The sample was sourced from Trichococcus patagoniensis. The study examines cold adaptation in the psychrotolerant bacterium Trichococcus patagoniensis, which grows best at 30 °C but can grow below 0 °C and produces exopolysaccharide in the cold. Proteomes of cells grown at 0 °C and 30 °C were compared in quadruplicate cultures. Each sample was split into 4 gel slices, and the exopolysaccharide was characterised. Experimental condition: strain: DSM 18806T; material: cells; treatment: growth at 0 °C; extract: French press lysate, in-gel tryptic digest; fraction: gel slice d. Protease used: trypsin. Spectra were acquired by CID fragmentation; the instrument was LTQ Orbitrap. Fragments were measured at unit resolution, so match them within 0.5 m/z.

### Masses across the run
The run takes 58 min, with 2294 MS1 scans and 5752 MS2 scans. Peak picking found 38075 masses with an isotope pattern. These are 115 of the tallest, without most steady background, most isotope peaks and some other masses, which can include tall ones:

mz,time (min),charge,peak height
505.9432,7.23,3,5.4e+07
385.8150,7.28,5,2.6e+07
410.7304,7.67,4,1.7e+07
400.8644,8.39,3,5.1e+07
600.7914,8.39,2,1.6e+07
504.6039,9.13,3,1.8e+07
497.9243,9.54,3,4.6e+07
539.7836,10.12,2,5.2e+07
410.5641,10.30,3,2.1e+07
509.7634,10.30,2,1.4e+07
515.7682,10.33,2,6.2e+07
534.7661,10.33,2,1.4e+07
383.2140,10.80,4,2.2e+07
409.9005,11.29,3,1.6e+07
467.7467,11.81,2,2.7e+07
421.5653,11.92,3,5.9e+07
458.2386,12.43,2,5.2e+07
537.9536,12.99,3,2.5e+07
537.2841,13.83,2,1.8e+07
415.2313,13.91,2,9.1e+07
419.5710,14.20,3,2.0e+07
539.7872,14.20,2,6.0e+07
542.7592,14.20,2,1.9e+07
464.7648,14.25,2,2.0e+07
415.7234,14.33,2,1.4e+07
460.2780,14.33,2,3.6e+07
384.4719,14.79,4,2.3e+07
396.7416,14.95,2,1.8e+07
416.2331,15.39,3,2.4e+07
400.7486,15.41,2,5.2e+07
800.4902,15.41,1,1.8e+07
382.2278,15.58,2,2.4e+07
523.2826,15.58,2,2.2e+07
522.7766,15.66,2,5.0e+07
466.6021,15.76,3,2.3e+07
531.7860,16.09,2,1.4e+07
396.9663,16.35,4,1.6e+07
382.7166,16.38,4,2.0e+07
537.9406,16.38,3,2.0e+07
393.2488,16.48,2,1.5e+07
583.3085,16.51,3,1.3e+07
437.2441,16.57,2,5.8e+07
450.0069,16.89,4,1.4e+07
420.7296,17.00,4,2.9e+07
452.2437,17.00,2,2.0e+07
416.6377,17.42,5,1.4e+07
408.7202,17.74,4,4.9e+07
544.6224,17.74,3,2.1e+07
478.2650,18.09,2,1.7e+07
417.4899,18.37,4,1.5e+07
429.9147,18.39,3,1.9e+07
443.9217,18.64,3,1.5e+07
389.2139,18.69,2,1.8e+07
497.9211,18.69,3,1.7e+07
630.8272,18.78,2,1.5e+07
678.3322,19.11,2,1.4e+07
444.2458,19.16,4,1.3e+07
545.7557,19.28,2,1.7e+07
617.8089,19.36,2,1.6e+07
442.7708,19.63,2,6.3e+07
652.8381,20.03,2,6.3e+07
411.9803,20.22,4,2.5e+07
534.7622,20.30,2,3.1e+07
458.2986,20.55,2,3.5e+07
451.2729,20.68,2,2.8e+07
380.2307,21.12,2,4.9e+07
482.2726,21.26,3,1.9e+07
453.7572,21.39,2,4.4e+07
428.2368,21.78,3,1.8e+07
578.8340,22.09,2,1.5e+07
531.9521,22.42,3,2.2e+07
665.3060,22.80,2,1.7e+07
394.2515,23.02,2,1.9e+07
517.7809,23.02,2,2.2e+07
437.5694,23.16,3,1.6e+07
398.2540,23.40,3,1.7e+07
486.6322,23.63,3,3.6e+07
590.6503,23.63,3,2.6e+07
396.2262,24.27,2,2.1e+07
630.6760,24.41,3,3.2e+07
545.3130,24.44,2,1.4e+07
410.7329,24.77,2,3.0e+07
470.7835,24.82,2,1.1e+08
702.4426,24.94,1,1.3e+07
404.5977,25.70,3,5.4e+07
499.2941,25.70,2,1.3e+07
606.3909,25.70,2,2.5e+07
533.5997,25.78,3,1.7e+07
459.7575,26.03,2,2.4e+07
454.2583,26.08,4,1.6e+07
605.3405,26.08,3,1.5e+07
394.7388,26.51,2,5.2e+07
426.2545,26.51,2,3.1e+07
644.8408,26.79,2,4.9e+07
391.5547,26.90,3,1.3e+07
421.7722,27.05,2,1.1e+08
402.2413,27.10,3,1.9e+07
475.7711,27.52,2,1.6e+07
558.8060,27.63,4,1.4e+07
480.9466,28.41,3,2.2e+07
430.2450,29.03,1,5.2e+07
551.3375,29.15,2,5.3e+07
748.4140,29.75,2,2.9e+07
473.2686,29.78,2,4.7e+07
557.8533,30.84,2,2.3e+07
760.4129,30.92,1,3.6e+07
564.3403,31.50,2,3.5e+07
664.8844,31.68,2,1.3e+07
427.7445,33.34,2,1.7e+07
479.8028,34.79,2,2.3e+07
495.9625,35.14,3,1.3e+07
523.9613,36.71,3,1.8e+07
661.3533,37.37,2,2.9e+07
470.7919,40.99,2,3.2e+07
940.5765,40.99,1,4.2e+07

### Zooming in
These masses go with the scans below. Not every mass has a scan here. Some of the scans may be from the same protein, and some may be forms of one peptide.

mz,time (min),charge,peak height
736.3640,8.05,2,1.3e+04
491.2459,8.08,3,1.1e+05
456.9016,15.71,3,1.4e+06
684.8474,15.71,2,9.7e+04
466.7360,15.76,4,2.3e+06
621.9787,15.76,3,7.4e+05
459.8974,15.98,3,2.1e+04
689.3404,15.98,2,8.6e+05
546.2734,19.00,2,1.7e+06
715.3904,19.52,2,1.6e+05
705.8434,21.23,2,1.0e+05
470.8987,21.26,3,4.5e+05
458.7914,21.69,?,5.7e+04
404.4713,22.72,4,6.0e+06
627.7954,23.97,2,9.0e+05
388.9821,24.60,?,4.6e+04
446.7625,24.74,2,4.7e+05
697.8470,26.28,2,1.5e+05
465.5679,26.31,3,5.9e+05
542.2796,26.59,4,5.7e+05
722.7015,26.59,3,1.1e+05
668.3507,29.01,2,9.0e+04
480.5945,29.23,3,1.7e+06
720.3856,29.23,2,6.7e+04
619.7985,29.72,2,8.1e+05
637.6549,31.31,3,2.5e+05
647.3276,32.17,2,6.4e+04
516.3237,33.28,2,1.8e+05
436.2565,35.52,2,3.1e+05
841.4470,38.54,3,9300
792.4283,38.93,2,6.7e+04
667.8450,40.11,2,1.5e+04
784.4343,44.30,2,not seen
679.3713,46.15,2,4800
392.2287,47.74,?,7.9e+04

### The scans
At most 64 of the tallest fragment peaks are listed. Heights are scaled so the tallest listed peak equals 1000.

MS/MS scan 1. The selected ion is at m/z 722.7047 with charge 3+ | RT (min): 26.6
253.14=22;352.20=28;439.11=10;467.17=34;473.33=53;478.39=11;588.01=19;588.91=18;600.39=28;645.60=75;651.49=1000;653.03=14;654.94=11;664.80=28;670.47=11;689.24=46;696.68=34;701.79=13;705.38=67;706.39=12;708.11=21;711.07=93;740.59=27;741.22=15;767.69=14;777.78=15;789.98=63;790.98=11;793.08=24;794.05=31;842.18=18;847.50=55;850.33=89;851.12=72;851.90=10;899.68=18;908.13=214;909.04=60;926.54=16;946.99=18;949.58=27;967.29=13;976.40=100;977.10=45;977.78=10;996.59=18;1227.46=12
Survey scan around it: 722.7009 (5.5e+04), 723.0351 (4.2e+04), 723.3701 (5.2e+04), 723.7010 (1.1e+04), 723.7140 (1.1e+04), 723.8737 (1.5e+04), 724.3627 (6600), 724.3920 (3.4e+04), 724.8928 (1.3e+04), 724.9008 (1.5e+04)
Matched peaks:
651.49: y17³⁺
908.13: y16²⁺
976.40: y17²⁺
850.33: y15²⁺
789.98: b14²⁺
847.50: b15²⁺
473.33: y4
689.24: y18³⁺
467.17: b4
600.39: y10²⁺
949.58: b9-H2O
Leading candidate: TLHDNGLSEQVRLDDINAR (prob. 0.99)
From: ATP phosphoribosyltransferase (hisG, A0A2T5IDA8)

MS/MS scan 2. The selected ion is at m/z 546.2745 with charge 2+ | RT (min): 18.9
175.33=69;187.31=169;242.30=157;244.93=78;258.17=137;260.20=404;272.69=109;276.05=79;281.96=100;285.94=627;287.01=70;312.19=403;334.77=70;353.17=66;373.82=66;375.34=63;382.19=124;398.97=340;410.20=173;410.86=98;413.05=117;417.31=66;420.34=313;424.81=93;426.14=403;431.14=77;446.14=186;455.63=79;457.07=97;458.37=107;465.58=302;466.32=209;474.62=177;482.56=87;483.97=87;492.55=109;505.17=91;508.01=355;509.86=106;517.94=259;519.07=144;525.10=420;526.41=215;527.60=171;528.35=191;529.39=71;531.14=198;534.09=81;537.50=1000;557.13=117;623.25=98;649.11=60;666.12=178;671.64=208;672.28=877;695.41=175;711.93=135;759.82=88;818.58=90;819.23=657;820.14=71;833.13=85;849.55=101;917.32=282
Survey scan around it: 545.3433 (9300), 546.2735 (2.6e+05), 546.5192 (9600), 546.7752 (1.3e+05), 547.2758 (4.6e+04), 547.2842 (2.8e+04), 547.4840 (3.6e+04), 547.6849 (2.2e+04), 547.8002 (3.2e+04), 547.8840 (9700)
Matched peaks:
537.50: precursor-H2O²⁺
672.28: y5
819.23: y6
525.10: y4
426.14: y3
312.19: y2
420.34: b4
917.32: b8
666.12: b6
410.20: y6²⁺
244.93: a3
820.14: y6 M+1
649.11: b6-NH3
Leading candidate: SGQFFVNHR (prob. 0.99)
From: Small ribosomal subunit protein uS2 (rpsB, A0A2T5IKB4)

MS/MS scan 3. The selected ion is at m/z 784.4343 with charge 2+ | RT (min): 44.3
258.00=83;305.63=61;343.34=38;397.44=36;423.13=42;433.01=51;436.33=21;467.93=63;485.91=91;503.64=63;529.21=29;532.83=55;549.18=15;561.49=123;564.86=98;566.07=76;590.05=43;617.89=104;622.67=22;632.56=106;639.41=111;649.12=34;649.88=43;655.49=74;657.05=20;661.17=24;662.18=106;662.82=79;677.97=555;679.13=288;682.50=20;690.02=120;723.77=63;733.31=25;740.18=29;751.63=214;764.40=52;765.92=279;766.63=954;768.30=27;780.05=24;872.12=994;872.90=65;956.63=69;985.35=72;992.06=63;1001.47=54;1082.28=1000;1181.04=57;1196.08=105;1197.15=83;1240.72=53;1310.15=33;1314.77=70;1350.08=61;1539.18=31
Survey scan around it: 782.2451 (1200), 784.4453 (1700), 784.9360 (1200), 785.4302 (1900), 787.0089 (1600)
Matched peaks:
1082.28: y10
872.12: y8
677.97: b6-H2O
662.18: y6
564.86: b5-H2O
485.91: b4
258.00: b2
985.35: y9
467.93: b4-H2O
1001.47: b9-H2O
549.18: y5
Leading candidate: EQNNPIPILMLSAK (prob. 0.99)
From: DNA-binding response OmpR family regulator (C8U37_1136, A0A2T5IID4)

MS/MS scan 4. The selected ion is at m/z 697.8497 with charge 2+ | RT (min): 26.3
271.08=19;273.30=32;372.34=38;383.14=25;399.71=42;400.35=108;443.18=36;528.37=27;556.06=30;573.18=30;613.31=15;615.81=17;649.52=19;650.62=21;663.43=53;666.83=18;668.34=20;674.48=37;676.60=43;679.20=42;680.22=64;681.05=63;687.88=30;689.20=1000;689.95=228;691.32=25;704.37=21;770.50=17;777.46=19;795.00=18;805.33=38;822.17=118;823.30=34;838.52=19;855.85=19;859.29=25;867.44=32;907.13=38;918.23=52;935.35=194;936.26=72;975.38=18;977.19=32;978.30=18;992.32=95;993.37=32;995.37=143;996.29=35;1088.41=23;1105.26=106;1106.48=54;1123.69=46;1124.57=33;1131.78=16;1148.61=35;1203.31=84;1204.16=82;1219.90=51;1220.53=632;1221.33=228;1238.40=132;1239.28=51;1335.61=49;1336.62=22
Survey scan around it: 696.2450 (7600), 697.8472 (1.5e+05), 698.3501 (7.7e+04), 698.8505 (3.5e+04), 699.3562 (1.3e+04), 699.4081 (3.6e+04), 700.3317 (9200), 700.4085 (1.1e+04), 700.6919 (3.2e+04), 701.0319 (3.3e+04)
Matched peaks:
1220.53: b10
1221.33: b10 M+1
935.35: b7
995.37: y8
1238.40: y10
822.17: b6
400.35: b3
1105.26: b9
992.32: b8
1203.31: b10-NH3
936.26: b7 M+1
918.23: b7-NH3
1239.28: y10 M+1
805.33: b6-NH3
443.18: y4-NH3
996.29: y8 M+1
823.30: b6 M+1
993.37: b8 M+1
867.44: y7
573.18: y5
691.32: b5
383.14: b3-NH3
1088.41: b9-NH3
704.37: y6
Leading candidate: RNEQYMLGLDR (prob. 0.99)
From: Putative membrane-anchored protein (C8U37_1138, A0A2T5III2)

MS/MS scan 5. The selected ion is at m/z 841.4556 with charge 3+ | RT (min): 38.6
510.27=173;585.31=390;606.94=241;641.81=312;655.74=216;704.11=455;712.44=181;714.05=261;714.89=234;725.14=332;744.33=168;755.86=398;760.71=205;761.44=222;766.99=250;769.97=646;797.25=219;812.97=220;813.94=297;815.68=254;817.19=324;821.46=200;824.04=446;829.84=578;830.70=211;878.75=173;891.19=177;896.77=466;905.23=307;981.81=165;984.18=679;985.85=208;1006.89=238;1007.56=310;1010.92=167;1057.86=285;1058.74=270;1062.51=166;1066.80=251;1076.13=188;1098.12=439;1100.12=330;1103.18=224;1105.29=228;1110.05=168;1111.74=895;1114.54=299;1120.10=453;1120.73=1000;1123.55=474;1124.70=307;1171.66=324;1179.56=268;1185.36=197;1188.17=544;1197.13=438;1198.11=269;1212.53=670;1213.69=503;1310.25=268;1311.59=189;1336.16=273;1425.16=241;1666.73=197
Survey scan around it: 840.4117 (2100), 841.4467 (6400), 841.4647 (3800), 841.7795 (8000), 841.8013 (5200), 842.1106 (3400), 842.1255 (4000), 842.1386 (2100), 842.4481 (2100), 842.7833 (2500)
Matched peaks:
984.18: y9
769.97: b14²⁺
1188.17: b22²⁺
1120.10: y20²⁺
1197.13: b11
725.14: b7
905.23: b17²⁺
1198.11: b11 M+1
1310.25: b12
714.05: y6
606.94: y11²⁺
1006.89: y18²⁺
655.74: b12²⁺
760.71: b14-H2O²⁺
712.44: b13²⁺ or y13²⁺
Leading candidate: PGEPESKPEFVLNNGNVNNLLLK (prob. 0.99)
From: Uncharacterized protein YehS (DUF1456 family) (C8U37_12716, A0A2T5I9Z4)

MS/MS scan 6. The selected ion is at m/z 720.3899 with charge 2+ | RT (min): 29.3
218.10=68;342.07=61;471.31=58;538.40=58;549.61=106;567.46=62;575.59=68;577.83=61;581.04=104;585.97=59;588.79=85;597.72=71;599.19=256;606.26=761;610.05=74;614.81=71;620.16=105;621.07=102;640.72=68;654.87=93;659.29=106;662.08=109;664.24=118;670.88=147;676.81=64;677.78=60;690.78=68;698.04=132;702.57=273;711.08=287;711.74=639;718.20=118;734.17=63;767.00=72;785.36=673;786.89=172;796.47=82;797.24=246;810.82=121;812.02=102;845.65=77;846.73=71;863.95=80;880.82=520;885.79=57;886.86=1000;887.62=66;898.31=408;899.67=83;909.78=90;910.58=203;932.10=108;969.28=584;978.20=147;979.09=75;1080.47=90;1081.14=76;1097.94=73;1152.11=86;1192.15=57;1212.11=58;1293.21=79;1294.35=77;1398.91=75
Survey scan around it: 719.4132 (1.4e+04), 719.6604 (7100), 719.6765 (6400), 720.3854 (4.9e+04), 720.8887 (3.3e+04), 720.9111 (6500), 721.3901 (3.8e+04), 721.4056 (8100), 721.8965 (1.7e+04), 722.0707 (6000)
Matched peaks:
606.26: y10²⁺
785.36: y6
969.28: y8
898.31: y7
711.08: precursor-H2O²⁺
599.19: y5
978.20: b8
670.88: y11²⁺
549.61: y9²⁺
581.04: y5-H2O
1080.47: y9-NH3
979.09: b8 M+1
Leading candidate: VENQALWHTLTK (prob. 0.99)
From: Putative membrane-anchored protein (C8U37_1138, A0A2T5III2)

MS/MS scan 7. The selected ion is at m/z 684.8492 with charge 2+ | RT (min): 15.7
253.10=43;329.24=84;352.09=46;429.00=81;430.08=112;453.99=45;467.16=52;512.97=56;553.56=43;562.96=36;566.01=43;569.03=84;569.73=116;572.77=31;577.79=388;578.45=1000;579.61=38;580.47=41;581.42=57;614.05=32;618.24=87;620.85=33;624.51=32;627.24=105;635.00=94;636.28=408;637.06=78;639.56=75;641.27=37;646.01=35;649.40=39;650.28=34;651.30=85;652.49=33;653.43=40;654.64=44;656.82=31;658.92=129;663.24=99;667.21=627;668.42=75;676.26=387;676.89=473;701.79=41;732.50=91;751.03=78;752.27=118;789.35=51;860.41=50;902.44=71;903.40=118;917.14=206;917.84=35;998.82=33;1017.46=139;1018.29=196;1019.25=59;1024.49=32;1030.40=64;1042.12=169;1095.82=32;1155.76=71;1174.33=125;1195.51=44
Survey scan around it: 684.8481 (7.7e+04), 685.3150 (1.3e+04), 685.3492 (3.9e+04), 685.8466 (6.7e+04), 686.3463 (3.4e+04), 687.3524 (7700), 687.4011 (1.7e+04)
Matched peaks:
577.79: y10²⁺
676.26: precursor-H2O²⁺
1017.46: y9
618.24: y5
569.03: y10-H2O²⁺
902.44: y8
581.42: b5
467.16: b4
352.09: b3
Leading candidate: TLHDNGLSEQVR (prob. 0.99)
From: ATP phosphoribosyltransferase (hisG, A0A2T5IDA8)

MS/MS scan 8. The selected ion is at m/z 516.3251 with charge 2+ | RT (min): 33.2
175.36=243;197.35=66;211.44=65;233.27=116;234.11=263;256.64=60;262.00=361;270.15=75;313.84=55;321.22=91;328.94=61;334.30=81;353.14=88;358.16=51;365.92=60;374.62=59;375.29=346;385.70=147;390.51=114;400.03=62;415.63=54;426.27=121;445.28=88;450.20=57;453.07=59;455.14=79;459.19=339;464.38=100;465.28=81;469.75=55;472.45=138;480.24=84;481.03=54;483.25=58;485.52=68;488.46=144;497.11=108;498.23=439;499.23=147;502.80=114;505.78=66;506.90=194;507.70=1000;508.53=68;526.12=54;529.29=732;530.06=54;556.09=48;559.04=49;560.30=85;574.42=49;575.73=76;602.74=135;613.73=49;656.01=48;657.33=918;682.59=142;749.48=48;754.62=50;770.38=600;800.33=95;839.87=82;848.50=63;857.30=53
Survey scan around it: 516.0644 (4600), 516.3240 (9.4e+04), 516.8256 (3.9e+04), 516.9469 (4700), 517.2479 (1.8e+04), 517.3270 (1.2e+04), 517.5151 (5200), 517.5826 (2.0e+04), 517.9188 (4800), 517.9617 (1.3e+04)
Matched peaks:
507.70: precursor-H2O²⁺
657.33: y6
529.29: y5
770.38: y7
262.00: b2
375.29: b3
459.19: y8²⁺
234.11: a2
385.70: y7²⁺
472.45: y4
560.30: b5
270.15: y2-H2O
358.16: b3-NH3
Leading candidate: NFLKGLALR (prob. 0.99)
From: Uncharacterized protein YehS (DUF1456 family) (C8U37_12716, A0A2T5I9Z4)

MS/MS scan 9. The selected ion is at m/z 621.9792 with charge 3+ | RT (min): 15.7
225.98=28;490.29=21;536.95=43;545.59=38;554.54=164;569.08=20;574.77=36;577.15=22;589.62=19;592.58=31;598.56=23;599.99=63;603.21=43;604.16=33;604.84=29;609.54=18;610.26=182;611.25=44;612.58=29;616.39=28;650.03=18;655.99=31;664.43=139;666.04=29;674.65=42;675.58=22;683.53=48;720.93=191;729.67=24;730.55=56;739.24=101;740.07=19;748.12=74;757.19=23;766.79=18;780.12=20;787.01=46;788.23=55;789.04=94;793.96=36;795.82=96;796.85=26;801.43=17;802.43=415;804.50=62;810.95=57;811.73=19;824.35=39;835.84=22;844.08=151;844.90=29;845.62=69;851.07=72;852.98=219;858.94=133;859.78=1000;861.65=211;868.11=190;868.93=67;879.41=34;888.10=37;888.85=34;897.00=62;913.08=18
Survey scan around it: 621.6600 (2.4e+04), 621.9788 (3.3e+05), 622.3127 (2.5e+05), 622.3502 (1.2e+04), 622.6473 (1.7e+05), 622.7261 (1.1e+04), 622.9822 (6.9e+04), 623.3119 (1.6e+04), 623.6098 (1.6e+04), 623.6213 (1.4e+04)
Matched peaks:
859.78: b14²⁺
802.43: b13²⁺
861.65: y13²⁺
720.93: b12²⁺
554.54: y8²⁺
664.43: b11²⁺
599.99: b10²⁺
897.00: y14²⁺
804.50: y12²⁺
683.53: y10²⁺
757.19: b7
Leading candidate: AANLEEERREEIYNK (prob. 0.99)
From: Putative membrane-anchored protein (C8U37_1138, A0A2T5III2)

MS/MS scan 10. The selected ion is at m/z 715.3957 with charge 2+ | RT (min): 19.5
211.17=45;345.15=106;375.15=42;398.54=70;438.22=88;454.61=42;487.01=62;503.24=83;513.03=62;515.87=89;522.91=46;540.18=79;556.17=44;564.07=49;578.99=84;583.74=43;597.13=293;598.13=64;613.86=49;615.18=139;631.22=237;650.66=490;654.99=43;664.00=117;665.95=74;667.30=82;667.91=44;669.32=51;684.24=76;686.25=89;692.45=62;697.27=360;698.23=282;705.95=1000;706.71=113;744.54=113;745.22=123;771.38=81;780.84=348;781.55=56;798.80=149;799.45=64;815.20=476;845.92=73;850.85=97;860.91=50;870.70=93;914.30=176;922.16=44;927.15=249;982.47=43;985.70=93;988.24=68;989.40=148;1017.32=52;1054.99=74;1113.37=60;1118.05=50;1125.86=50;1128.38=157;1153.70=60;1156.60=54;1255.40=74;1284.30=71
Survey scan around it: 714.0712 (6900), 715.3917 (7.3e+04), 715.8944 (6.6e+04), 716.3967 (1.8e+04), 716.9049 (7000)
Matched peaks:
705.95: precursor-H2O²⁺
815.20: y7
597.13: b7-H2O
927.15: b10
631.22: y5
914.30: y8
615.18: b7
744.54: y6
985.70: y9
515.87: b6
686.25: b8
503.24: y4
771.38: a9
1255.40: b13
799.45: b9
1113.37: y10
1156.60: b12
669.32: b8-NH3
375.15: y3
Leading candidate: AGTSQAVALQQTVR (prob. 0.99)
From: Uncharacterized protein (C8U37_1261, A0A2T5IAD2)

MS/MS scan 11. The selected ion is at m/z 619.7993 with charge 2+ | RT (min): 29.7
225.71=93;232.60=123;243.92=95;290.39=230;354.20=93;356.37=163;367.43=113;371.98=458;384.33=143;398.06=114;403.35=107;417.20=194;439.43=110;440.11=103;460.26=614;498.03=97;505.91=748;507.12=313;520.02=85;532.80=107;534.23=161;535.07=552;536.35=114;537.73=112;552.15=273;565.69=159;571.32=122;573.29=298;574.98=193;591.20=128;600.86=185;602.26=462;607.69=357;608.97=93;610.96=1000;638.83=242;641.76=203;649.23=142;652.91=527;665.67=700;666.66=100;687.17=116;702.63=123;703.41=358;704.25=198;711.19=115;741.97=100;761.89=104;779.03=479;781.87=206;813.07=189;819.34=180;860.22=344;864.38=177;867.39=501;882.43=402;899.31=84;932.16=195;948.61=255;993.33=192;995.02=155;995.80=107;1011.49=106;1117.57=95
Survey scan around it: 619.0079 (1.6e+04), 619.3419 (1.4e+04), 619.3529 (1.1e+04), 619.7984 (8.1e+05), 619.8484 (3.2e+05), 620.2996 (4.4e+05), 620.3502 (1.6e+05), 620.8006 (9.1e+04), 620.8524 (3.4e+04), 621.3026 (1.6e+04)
Relative to scan 4, the neutral mass is about 156.10 Da lighter. The peaks in common include that scan's y5 and y7. Shifted by that mass: scan 4's b3 to 243.92 (b2 here), b5 to 535.07 (b4 here), b7 to 779.03 (b6 here).
Matched peaks:
610.96: precursor-H2O²⁺
460.26: y4
535.07: b4
867.39: y7
779.03: b6
371.98: b3
573.29: y5
819.34: b7-NH3
649.23: b5-NH3
403.35: y3
243.92: b2
354.20: b3-H2O
Leading candidate: NEQYMLGLDR (prob. 0.99)
From: Putative membrane-anchored protein (C8U37_1138, A0A2T5III2)

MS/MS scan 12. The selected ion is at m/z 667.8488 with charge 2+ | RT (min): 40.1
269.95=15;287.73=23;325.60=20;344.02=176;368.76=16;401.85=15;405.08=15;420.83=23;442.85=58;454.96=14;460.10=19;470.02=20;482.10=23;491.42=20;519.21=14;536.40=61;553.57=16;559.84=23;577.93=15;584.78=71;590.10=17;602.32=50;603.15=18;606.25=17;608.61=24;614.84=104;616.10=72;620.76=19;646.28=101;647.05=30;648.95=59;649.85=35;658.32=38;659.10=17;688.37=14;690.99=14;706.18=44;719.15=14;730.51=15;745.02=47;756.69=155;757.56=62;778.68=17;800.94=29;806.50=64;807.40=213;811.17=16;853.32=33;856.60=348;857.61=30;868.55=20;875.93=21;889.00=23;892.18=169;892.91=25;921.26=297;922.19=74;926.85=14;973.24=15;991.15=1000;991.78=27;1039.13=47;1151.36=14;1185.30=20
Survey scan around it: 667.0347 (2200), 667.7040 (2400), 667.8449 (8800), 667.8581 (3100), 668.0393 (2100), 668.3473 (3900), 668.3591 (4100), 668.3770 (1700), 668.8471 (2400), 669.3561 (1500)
Matched peaks:
991.15: b9
344.02: y3
892.18: b8
616.10: b6
442.85: y4
745.02: b7
1185.30: b11-H2O
Leading candidate: KTTGDIEFVPDL (prob. 0.90)
From: CD-NTase-associated protein 15 domain-containing protein (C8U37_11128, A0A2T5IJC9)

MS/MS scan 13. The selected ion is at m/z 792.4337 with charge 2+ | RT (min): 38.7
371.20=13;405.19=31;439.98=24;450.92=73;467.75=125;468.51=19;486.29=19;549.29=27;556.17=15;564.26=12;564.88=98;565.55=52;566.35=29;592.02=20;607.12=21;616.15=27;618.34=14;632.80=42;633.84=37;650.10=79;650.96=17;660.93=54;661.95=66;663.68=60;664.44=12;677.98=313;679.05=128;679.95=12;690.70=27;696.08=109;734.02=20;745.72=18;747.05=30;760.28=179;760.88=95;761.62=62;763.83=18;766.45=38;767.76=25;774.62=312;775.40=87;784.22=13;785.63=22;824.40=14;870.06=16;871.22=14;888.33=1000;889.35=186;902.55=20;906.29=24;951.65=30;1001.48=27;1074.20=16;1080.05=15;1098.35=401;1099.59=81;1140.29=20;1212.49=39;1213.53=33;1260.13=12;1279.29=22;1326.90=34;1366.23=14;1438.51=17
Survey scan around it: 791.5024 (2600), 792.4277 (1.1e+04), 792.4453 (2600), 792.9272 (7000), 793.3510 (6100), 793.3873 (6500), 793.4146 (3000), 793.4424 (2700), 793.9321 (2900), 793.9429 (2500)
Against scan 3, this peptide measures about 16.00 Da heavier. Moved by the same mass: that scan's y6 to 677.98, y8 to 888.33, y10 to 1098.35.
Matched peaks:
888.33: y8
1098.35: y10
677.98: y6
889.35: y8 M+1
467.75: b4-H2O
696.08: b6
564.88: b5-H2O or y5
663.68: y12²⁺
1212.49: y11
1213.53: y11 M+1
906.29: b8
1279.29: b11
Leading candidate: EQNNPIPILM[Oxidation]LSAK (prob. 0.99)
From: DNA-binding response OmpR family regulator (C8U37_1136, A0A2T5IID4)

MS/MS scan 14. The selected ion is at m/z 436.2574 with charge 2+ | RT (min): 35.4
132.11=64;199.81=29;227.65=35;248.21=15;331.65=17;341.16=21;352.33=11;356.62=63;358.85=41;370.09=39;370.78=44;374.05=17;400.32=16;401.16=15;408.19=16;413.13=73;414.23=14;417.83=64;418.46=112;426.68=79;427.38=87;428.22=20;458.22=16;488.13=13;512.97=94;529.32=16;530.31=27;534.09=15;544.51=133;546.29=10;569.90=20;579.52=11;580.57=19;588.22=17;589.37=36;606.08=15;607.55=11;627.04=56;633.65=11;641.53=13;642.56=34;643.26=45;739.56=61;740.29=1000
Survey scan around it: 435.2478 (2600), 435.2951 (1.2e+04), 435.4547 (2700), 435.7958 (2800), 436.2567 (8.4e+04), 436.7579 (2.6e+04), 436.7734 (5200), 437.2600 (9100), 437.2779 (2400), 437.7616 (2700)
Matched peaks:
740.29: b7
512.97: b4
627.04: b6
358.85: y4
569.90: b5
Leading candidate: YHIVGGIL (prob. 0.65)
From: Putative membrane-anchored protein (C8U37_1138, A0A2T5III2), if the peptide is right

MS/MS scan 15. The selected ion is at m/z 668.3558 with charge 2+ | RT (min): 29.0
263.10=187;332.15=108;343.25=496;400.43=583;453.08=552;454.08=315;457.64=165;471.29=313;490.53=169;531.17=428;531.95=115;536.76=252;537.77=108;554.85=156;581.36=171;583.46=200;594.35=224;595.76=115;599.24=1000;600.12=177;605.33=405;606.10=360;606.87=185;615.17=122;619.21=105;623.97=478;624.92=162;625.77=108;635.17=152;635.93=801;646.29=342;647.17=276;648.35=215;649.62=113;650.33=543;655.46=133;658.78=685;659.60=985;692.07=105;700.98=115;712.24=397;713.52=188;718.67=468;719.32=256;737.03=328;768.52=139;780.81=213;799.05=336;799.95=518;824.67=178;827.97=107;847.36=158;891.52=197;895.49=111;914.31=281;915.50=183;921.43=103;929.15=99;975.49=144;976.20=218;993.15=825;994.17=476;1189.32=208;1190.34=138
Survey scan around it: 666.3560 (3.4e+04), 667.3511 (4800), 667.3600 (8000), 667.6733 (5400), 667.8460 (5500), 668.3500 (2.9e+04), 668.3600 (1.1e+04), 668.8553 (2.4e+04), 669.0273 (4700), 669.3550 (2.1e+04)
Matched peaks:
599.24: y5
993.15: b8
400.43: y7²⁺
453.08: y4-H2O
343.25: y3
623.97: b5
994.17: b8 M+1
531.17: y9²⁺
712.24: y6
799.05: y7
737.03: b6
471.29: y4
914.31: y8
536.76: b4 or b9-H2O²⁺
976.20: b8-NH3
1189.32: b10
915.50: y8 M+1
600.12: y5 M+1
457.64: y8²⁺
624.92: b5 M+1
1190.34: b10 M+1
Leading candidate: [Gln->pyro-Glu]-QYFDSIKQPVK (prob. 0.99)
From: ATP phosphoribosyltransferase (hisG, A0A2T5IDA8)

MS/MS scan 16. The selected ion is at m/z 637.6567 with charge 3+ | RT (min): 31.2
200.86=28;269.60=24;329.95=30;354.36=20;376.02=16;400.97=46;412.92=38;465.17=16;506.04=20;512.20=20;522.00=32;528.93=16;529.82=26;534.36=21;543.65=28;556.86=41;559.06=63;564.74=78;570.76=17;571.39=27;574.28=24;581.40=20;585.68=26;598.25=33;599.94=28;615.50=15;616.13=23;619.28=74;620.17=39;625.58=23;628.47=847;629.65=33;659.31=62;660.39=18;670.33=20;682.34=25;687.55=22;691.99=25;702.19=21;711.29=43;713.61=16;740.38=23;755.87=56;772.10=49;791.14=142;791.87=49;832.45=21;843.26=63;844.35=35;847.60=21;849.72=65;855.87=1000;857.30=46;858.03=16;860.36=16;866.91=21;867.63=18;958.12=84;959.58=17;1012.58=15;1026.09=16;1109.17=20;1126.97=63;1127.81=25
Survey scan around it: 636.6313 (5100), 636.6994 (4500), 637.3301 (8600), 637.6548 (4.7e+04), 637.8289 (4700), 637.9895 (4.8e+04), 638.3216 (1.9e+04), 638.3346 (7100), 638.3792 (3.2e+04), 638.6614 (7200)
Matched peaks:
855.87: y15²⁺
791.14: y14²⁺
755.87: y13²⁺
400.97: b4
857.30: y7-NH3
598.25: y5
329.95: b3
200.86: b2
682.34: y12²⁺
574.28: y10²⁺
Leading candidate: SIEAM[Oxidation]SEDGTFELLPKK (prob. 0.90)
From: Small ribosomal subunit protein uS2 (rpsB, A0A2T5IKB4)

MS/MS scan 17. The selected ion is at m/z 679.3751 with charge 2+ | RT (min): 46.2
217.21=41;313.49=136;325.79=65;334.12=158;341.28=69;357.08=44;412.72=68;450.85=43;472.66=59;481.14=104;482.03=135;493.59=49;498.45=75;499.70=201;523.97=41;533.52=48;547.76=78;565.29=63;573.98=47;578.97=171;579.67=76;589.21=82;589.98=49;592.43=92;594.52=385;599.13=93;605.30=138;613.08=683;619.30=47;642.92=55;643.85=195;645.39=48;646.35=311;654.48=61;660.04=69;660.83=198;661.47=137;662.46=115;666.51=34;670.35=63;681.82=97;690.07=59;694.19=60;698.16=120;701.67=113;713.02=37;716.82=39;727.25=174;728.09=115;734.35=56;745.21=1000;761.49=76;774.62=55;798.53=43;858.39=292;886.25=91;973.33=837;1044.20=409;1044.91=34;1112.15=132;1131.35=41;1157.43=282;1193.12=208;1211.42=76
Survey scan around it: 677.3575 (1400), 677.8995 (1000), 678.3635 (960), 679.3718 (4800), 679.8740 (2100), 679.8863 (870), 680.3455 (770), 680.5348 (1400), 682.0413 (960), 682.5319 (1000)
Matched peaks:
745.21: y6
973.33: y8
613.08: b6
1044.20: y9
858.39: y7
1157.43: y10
727.25: y6-H2O
482.03: b5-H2O
1112.15: b10
1211.42: b11
670.35: precursor-H2O²⁺
357.08: a4
Leading candidate: SLLADIPDWTVK (prob. 0.99)
From: Peptidase C39-like protein (C8U37_10557, A0A2T5IMZ4)

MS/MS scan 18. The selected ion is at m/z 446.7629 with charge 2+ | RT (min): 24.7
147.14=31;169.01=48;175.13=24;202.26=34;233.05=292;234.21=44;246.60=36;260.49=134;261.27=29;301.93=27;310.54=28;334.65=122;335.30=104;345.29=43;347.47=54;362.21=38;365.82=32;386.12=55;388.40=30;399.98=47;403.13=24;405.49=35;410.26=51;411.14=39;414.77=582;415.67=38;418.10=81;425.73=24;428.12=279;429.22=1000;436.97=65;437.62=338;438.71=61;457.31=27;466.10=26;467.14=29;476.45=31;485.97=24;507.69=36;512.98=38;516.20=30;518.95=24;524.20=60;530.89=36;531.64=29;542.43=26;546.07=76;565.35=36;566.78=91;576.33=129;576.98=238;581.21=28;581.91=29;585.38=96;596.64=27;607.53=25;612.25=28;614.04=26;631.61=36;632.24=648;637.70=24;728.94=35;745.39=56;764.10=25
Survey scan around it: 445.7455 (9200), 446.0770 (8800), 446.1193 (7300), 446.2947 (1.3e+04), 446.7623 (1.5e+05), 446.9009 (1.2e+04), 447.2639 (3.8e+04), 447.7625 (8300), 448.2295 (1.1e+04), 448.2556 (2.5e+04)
Matched peaks:
632.24: y6
437.62: precursor-H2O²⁺
233.05: a2
418.10: y4
546.07: b5
745.39: y7
362.21: b3
147.14: y1
Leading candidate: M[Oxidation]ITIALSK (prob. 0.98)
From: ATP phosphoribosyltransferase (hisG, A0A2T5IDA8)

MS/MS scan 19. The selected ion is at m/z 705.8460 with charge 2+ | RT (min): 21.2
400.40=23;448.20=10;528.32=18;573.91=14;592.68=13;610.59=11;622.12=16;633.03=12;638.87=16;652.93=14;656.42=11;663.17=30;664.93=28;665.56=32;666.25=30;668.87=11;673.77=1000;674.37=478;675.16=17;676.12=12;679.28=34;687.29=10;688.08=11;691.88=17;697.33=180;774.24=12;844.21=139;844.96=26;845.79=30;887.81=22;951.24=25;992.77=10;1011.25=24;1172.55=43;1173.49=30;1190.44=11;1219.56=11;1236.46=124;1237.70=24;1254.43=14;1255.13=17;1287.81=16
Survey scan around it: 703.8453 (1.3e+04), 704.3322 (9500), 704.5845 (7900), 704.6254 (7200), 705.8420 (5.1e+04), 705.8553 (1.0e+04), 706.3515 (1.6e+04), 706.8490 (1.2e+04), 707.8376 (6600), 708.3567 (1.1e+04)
Against scan 4, this peptide measures about 15.99 Da heavier. Shifted by that mass: that scan's b7 to 951.24, b10 to 1236.46, y8 to 1011.25.
Matched peaks:
674.37: b5-NH3
1236.46: b10
663.17: a5
951.24: b7
1011.25: y8
Leading candidate: RNEQYM[Oxidation]LGLDR (prob. 0.98)
From: Putative membrane-anchored protein (C8U37_1138, A0A2T5III2)

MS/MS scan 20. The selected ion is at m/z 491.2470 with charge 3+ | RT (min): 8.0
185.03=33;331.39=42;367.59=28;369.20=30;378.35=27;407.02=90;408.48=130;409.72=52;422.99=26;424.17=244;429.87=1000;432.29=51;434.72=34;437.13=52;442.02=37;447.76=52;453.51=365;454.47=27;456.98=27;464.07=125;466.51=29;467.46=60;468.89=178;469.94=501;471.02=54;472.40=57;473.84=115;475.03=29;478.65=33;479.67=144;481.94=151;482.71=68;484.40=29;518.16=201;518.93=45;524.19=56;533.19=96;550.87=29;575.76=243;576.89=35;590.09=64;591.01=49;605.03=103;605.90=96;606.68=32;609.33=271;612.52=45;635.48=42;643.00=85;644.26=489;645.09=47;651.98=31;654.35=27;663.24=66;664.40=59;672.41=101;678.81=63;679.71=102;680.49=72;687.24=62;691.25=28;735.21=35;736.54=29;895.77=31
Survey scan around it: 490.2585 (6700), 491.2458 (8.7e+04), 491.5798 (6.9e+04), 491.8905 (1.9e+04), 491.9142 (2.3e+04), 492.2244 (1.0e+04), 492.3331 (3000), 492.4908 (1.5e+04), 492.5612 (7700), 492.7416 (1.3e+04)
Matched peaks:
429.87: y11³⁺
644.26: y11²⁺
453.51: y12³⁺
609.33: y5
575.76: y10²⁺
518.16: y9²⁺
679.71: y12²⁺
533.19: b10²⁺
407.02: y3
437.13: b4
432.29: b8²⁺
735.21: b7
185.03: b2
369.20: y6²⁺
Leading candidate: IAHDSPNKSDIM[Oxidation]K (prob. 0.99)
From: Phosphatidylglycerophosphatase A (C8U37_112113, A0A2T5IJ35)

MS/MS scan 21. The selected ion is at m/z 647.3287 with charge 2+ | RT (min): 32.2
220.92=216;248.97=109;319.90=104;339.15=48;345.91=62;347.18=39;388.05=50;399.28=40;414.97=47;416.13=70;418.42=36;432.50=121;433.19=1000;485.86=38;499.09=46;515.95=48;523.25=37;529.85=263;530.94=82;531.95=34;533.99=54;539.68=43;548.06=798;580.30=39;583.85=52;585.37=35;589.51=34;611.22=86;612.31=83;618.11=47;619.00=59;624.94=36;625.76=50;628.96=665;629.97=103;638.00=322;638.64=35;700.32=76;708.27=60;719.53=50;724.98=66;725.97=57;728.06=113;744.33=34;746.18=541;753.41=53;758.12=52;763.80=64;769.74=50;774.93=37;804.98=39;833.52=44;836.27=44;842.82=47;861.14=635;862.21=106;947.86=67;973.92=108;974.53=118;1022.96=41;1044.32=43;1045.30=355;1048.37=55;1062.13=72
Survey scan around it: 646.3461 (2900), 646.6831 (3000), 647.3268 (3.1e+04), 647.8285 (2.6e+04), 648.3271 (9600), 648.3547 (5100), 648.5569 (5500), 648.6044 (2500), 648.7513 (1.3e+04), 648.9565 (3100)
Matched peaks:
433.19: b4 or y4
548.06: y5 or b5
861.14: y8
746.18: y7
1045.30: y10
638.00: precursor-H2O²⁺
529.85: b5-H2O or y5-H2O
220.92: a2
974.53: y9
728.06: b7-H2O or y7-H2O
248.97: b2
862.21: y8 M+1
319.90: b3
345.91: y3
1044.32: b10-H2O
Leading candidate: TFALDVVDSNGR (prob. 0.99)
From: Acetyltransferase (GNAT) family protein (C8U37_10623, A0A2T5IM43)

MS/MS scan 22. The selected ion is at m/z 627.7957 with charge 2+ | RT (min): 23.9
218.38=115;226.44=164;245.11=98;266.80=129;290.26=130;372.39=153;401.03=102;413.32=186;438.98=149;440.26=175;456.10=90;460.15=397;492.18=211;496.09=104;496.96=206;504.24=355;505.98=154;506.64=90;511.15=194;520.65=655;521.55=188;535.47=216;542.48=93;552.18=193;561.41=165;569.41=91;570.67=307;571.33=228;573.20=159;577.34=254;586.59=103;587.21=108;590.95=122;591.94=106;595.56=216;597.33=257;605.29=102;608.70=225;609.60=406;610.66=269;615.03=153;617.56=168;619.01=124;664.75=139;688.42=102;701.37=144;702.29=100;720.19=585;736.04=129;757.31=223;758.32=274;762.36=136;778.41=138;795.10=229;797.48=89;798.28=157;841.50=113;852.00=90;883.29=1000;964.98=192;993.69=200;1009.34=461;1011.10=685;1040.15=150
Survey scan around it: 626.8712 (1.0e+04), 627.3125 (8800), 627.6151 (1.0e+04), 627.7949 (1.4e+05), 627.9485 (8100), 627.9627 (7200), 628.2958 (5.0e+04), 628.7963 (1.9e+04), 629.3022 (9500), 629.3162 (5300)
Compared with scan 11, the neutral mass is about 15.99 Da heavier. The peaks in common include that scan's y4 and y5. Moved by the same mass: that scan's b6 to 795.10, y7 to 883.29.
Matched peaks:
883.29: y7
1011.10: y8
720.19: y6
460.15: y4
570.67: y9²⁺
795.10: b6
573.20: y5
Leading candidate: NEQYM[Oxidation]LGLDR (prob. 0.99)
From: Putative membrane-anchored protein (C8U37_1138, A0A2T5III2)

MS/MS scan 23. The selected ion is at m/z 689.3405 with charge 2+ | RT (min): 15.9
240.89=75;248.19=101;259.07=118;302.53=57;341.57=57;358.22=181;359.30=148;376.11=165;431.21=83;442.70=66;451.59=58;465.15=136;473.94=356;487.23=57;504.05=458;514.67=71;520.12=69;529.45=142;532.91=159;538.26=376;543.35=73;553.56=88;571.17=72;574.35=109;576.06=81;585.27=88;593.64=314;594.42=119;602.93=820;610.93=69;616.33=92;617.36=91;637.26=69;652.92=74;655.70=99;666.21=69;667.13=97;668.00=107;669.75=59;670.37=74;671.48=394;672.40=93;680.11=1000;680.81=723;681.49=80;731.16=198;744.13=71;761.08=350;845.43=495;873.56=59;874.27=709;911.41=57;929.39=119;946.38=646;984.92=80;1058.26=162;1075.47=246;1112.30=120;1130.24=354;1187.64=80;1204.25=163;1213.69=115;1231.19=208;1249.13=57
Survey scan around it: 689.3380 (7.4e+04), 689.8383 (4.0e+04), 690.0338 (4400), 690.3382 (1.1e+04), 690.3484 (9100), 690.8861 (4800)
Matched peaks:
680.11: precursor-H2O²⁺
602.93: y10²⁺
874.27: b7
946.38: y8
845.43: y7
504.05: y4
538.26: y9²⁺
473.94: y8²⁺
1130.24: b9
761.08: b6
1075.47: y9
1231.19: b10
731.16: y6
376.11: y3
1204.25: y10
1058.26: y9-NH3
532.91: b4
1112.30: b9-H2O
929.39: y8-NH3
248.19: y2
616.33: b10²⁺
744.13: b6-NH3
487.23: y4-NH3
Leading candidate: [Acetyl]-MEETNNIKQTK (prob. 0.99)
From: Putative membrane-anchored protein (C8U37_1138, A0A2T5III2)

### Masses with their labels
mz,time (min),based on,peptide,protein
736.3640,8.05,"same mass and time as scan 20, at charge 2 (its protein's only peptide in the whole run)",IAHDSPNKSDIM[Oxidation]K,Phosphatidylglycerophosphatase A (A0A2T5IJ35) (rests on one peptide)
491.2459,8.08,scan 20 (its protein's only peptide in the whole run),IAHDSPNKSDIM[Oxidation]K,Phosphatidylglycerophosphatase A (A0A2T5IJ35) (rests on one peptide)
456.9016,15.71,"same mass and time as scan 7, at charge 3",TLHDNGLSEQVR,hisG
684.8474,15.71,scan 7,TLHDNGLSEQVR,hisG
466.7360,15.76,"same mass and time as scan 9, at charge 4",AANLEEERREEIYNK,Putative membrane-anchored protein (A0A2T5III2)
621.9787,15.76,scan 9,AANLEEERREEIYNK,Putative membrane-anchored protein (A0A2T5III2)
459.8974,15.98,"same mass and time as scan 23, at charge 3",[Acetyl]-MEETNNIKQTK,Putative membrane-anchored protein (A0A2T5III2)
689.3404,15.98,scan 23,[Acetyl]-MEETNNIKQTK,Putative membrane-anchored protein (A0A2T5III2)
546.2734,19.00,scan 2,SGQFFVNHR,rpsB
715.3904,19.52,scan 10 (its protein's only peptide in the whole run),AGTSQAVALQQTVR,Uncharacterized protein (A0A2T5IAD2) (rests on one peptide)
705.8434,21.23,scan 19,RNEQYM[Oxidation]LGLDR,Putative membrane-anchored protein (A0A2T5III2)
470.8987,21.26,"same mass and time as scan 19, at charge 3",RNEQYM[Oxidation]LGLDR,Putative membrane-anchored protein (A0A2T5III2)
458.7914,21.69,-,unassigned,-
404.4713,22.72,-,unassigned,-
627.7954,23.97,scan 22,NEQYM[Oxidation]LGLDR,Putative membrane-anchored protein (A0A2T5III2)
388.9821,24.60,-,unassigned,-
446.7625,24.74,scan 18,M[Oxidation]ITIALSK,hisG
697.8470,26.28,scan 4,RNEQYMLGLDR,Putative membrane-anchored protein (A0A2T5III2)
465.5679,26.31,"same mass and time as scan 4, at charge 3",RNEQYMLGLDR,Putative membrane-anchored protein (A0A2T5III2)
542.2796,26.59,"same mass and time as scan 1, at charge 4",TLHDNGLSEQVRLDDINAR,hisG
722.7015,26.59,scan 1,TLHDNGLSEQVRLDDINAR,hisG
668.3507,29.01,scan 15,[Gln->pyro-Glu]-QYFDSIKQPVK,hisG
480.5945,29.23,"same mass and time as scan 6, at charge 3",VENQALWHTLTK,Putative membrane-anchored protein (A0A2T5III2)
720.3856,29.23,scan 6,VENQALWHTLTK,Putative membrane-anchored protein (A0A2T5III2)
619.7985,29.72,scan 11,NEQYMLGLDR,Putative membrane-anchored protein (A0A2T5III2)
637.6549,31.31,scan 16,SIEAM[Oxidation]SEDGTFELLPKK,rpsB
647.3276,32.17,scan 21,TFALDVVDSNGR,Acetyltransferase (GNAT) family protein (A0A2T5IM43)
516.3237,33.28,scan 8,NFLKGLALR,Uncharacterized protein YehS (DUF1456 family) (A0A2T5I9Z4)
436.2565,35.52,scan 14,YHIVGGIL (uncertain),"Putative membrane-anchored protein (A0A2T5III2), if the peptide is right"
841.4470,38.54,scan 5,PGEPESKPEFVLNNGNVNNLLLK,Uncharacterized protein YehS (DUF1456 family) (A0A2T5I9Z4)
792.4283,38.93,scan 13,EQNNPIPILM[Oxidation]LSAK,DNA-binding response OmpR family regulator (A0A2T5IID4)
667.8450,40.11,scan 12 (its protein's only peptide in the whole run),KTTGDIEFVPDL,CD-NTase-associated protein 15 domain-containing protein (A0A2T5IJC9) (rests on one peptide)
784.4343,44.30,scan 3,EQNNPIPILMLSAK,DNA-binding response OmpR family regulator (A0A2T5IID4)
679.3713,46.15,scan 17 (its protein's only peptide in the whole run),SLLADIPDWTVK,Peptidase C39-like protein (A0A2T5IMZ4) (rests on one peptide)
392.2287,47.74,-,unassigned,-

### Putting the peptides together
- Scans 1, 7, 15 and 18: 4 peptides of ATP phosphoribosyltransferase (hisG, A0A2T5IDA8). These scans cover residues 1-8, 118-128 and 157-175 of its 205 residues.
- Scans 2 and 16: 2 peptides of Small ribosomal subunit protein uS2 (rpsB, A0A2T5IKB4). These scans cover residues 87-95 and 116-132 of its 261 residues.
- Scans 4, 6, 9, 11, 19, 22 and 23: 5 peptides of Putative membrane-anchored protein (C8U37_1138, A0A2T5III2). These scans cover residues 1-34 and 38-52 of its 228 residues. Scan 14 may belong here too.
- Scans 5 and 8: 2 peptides of Uncharacterized protein YehS (DUF1456 family) (C8U37_12716, A0A2T5I9Z4). These scans cover residues 90-112 and 163-171 of its 174 residues.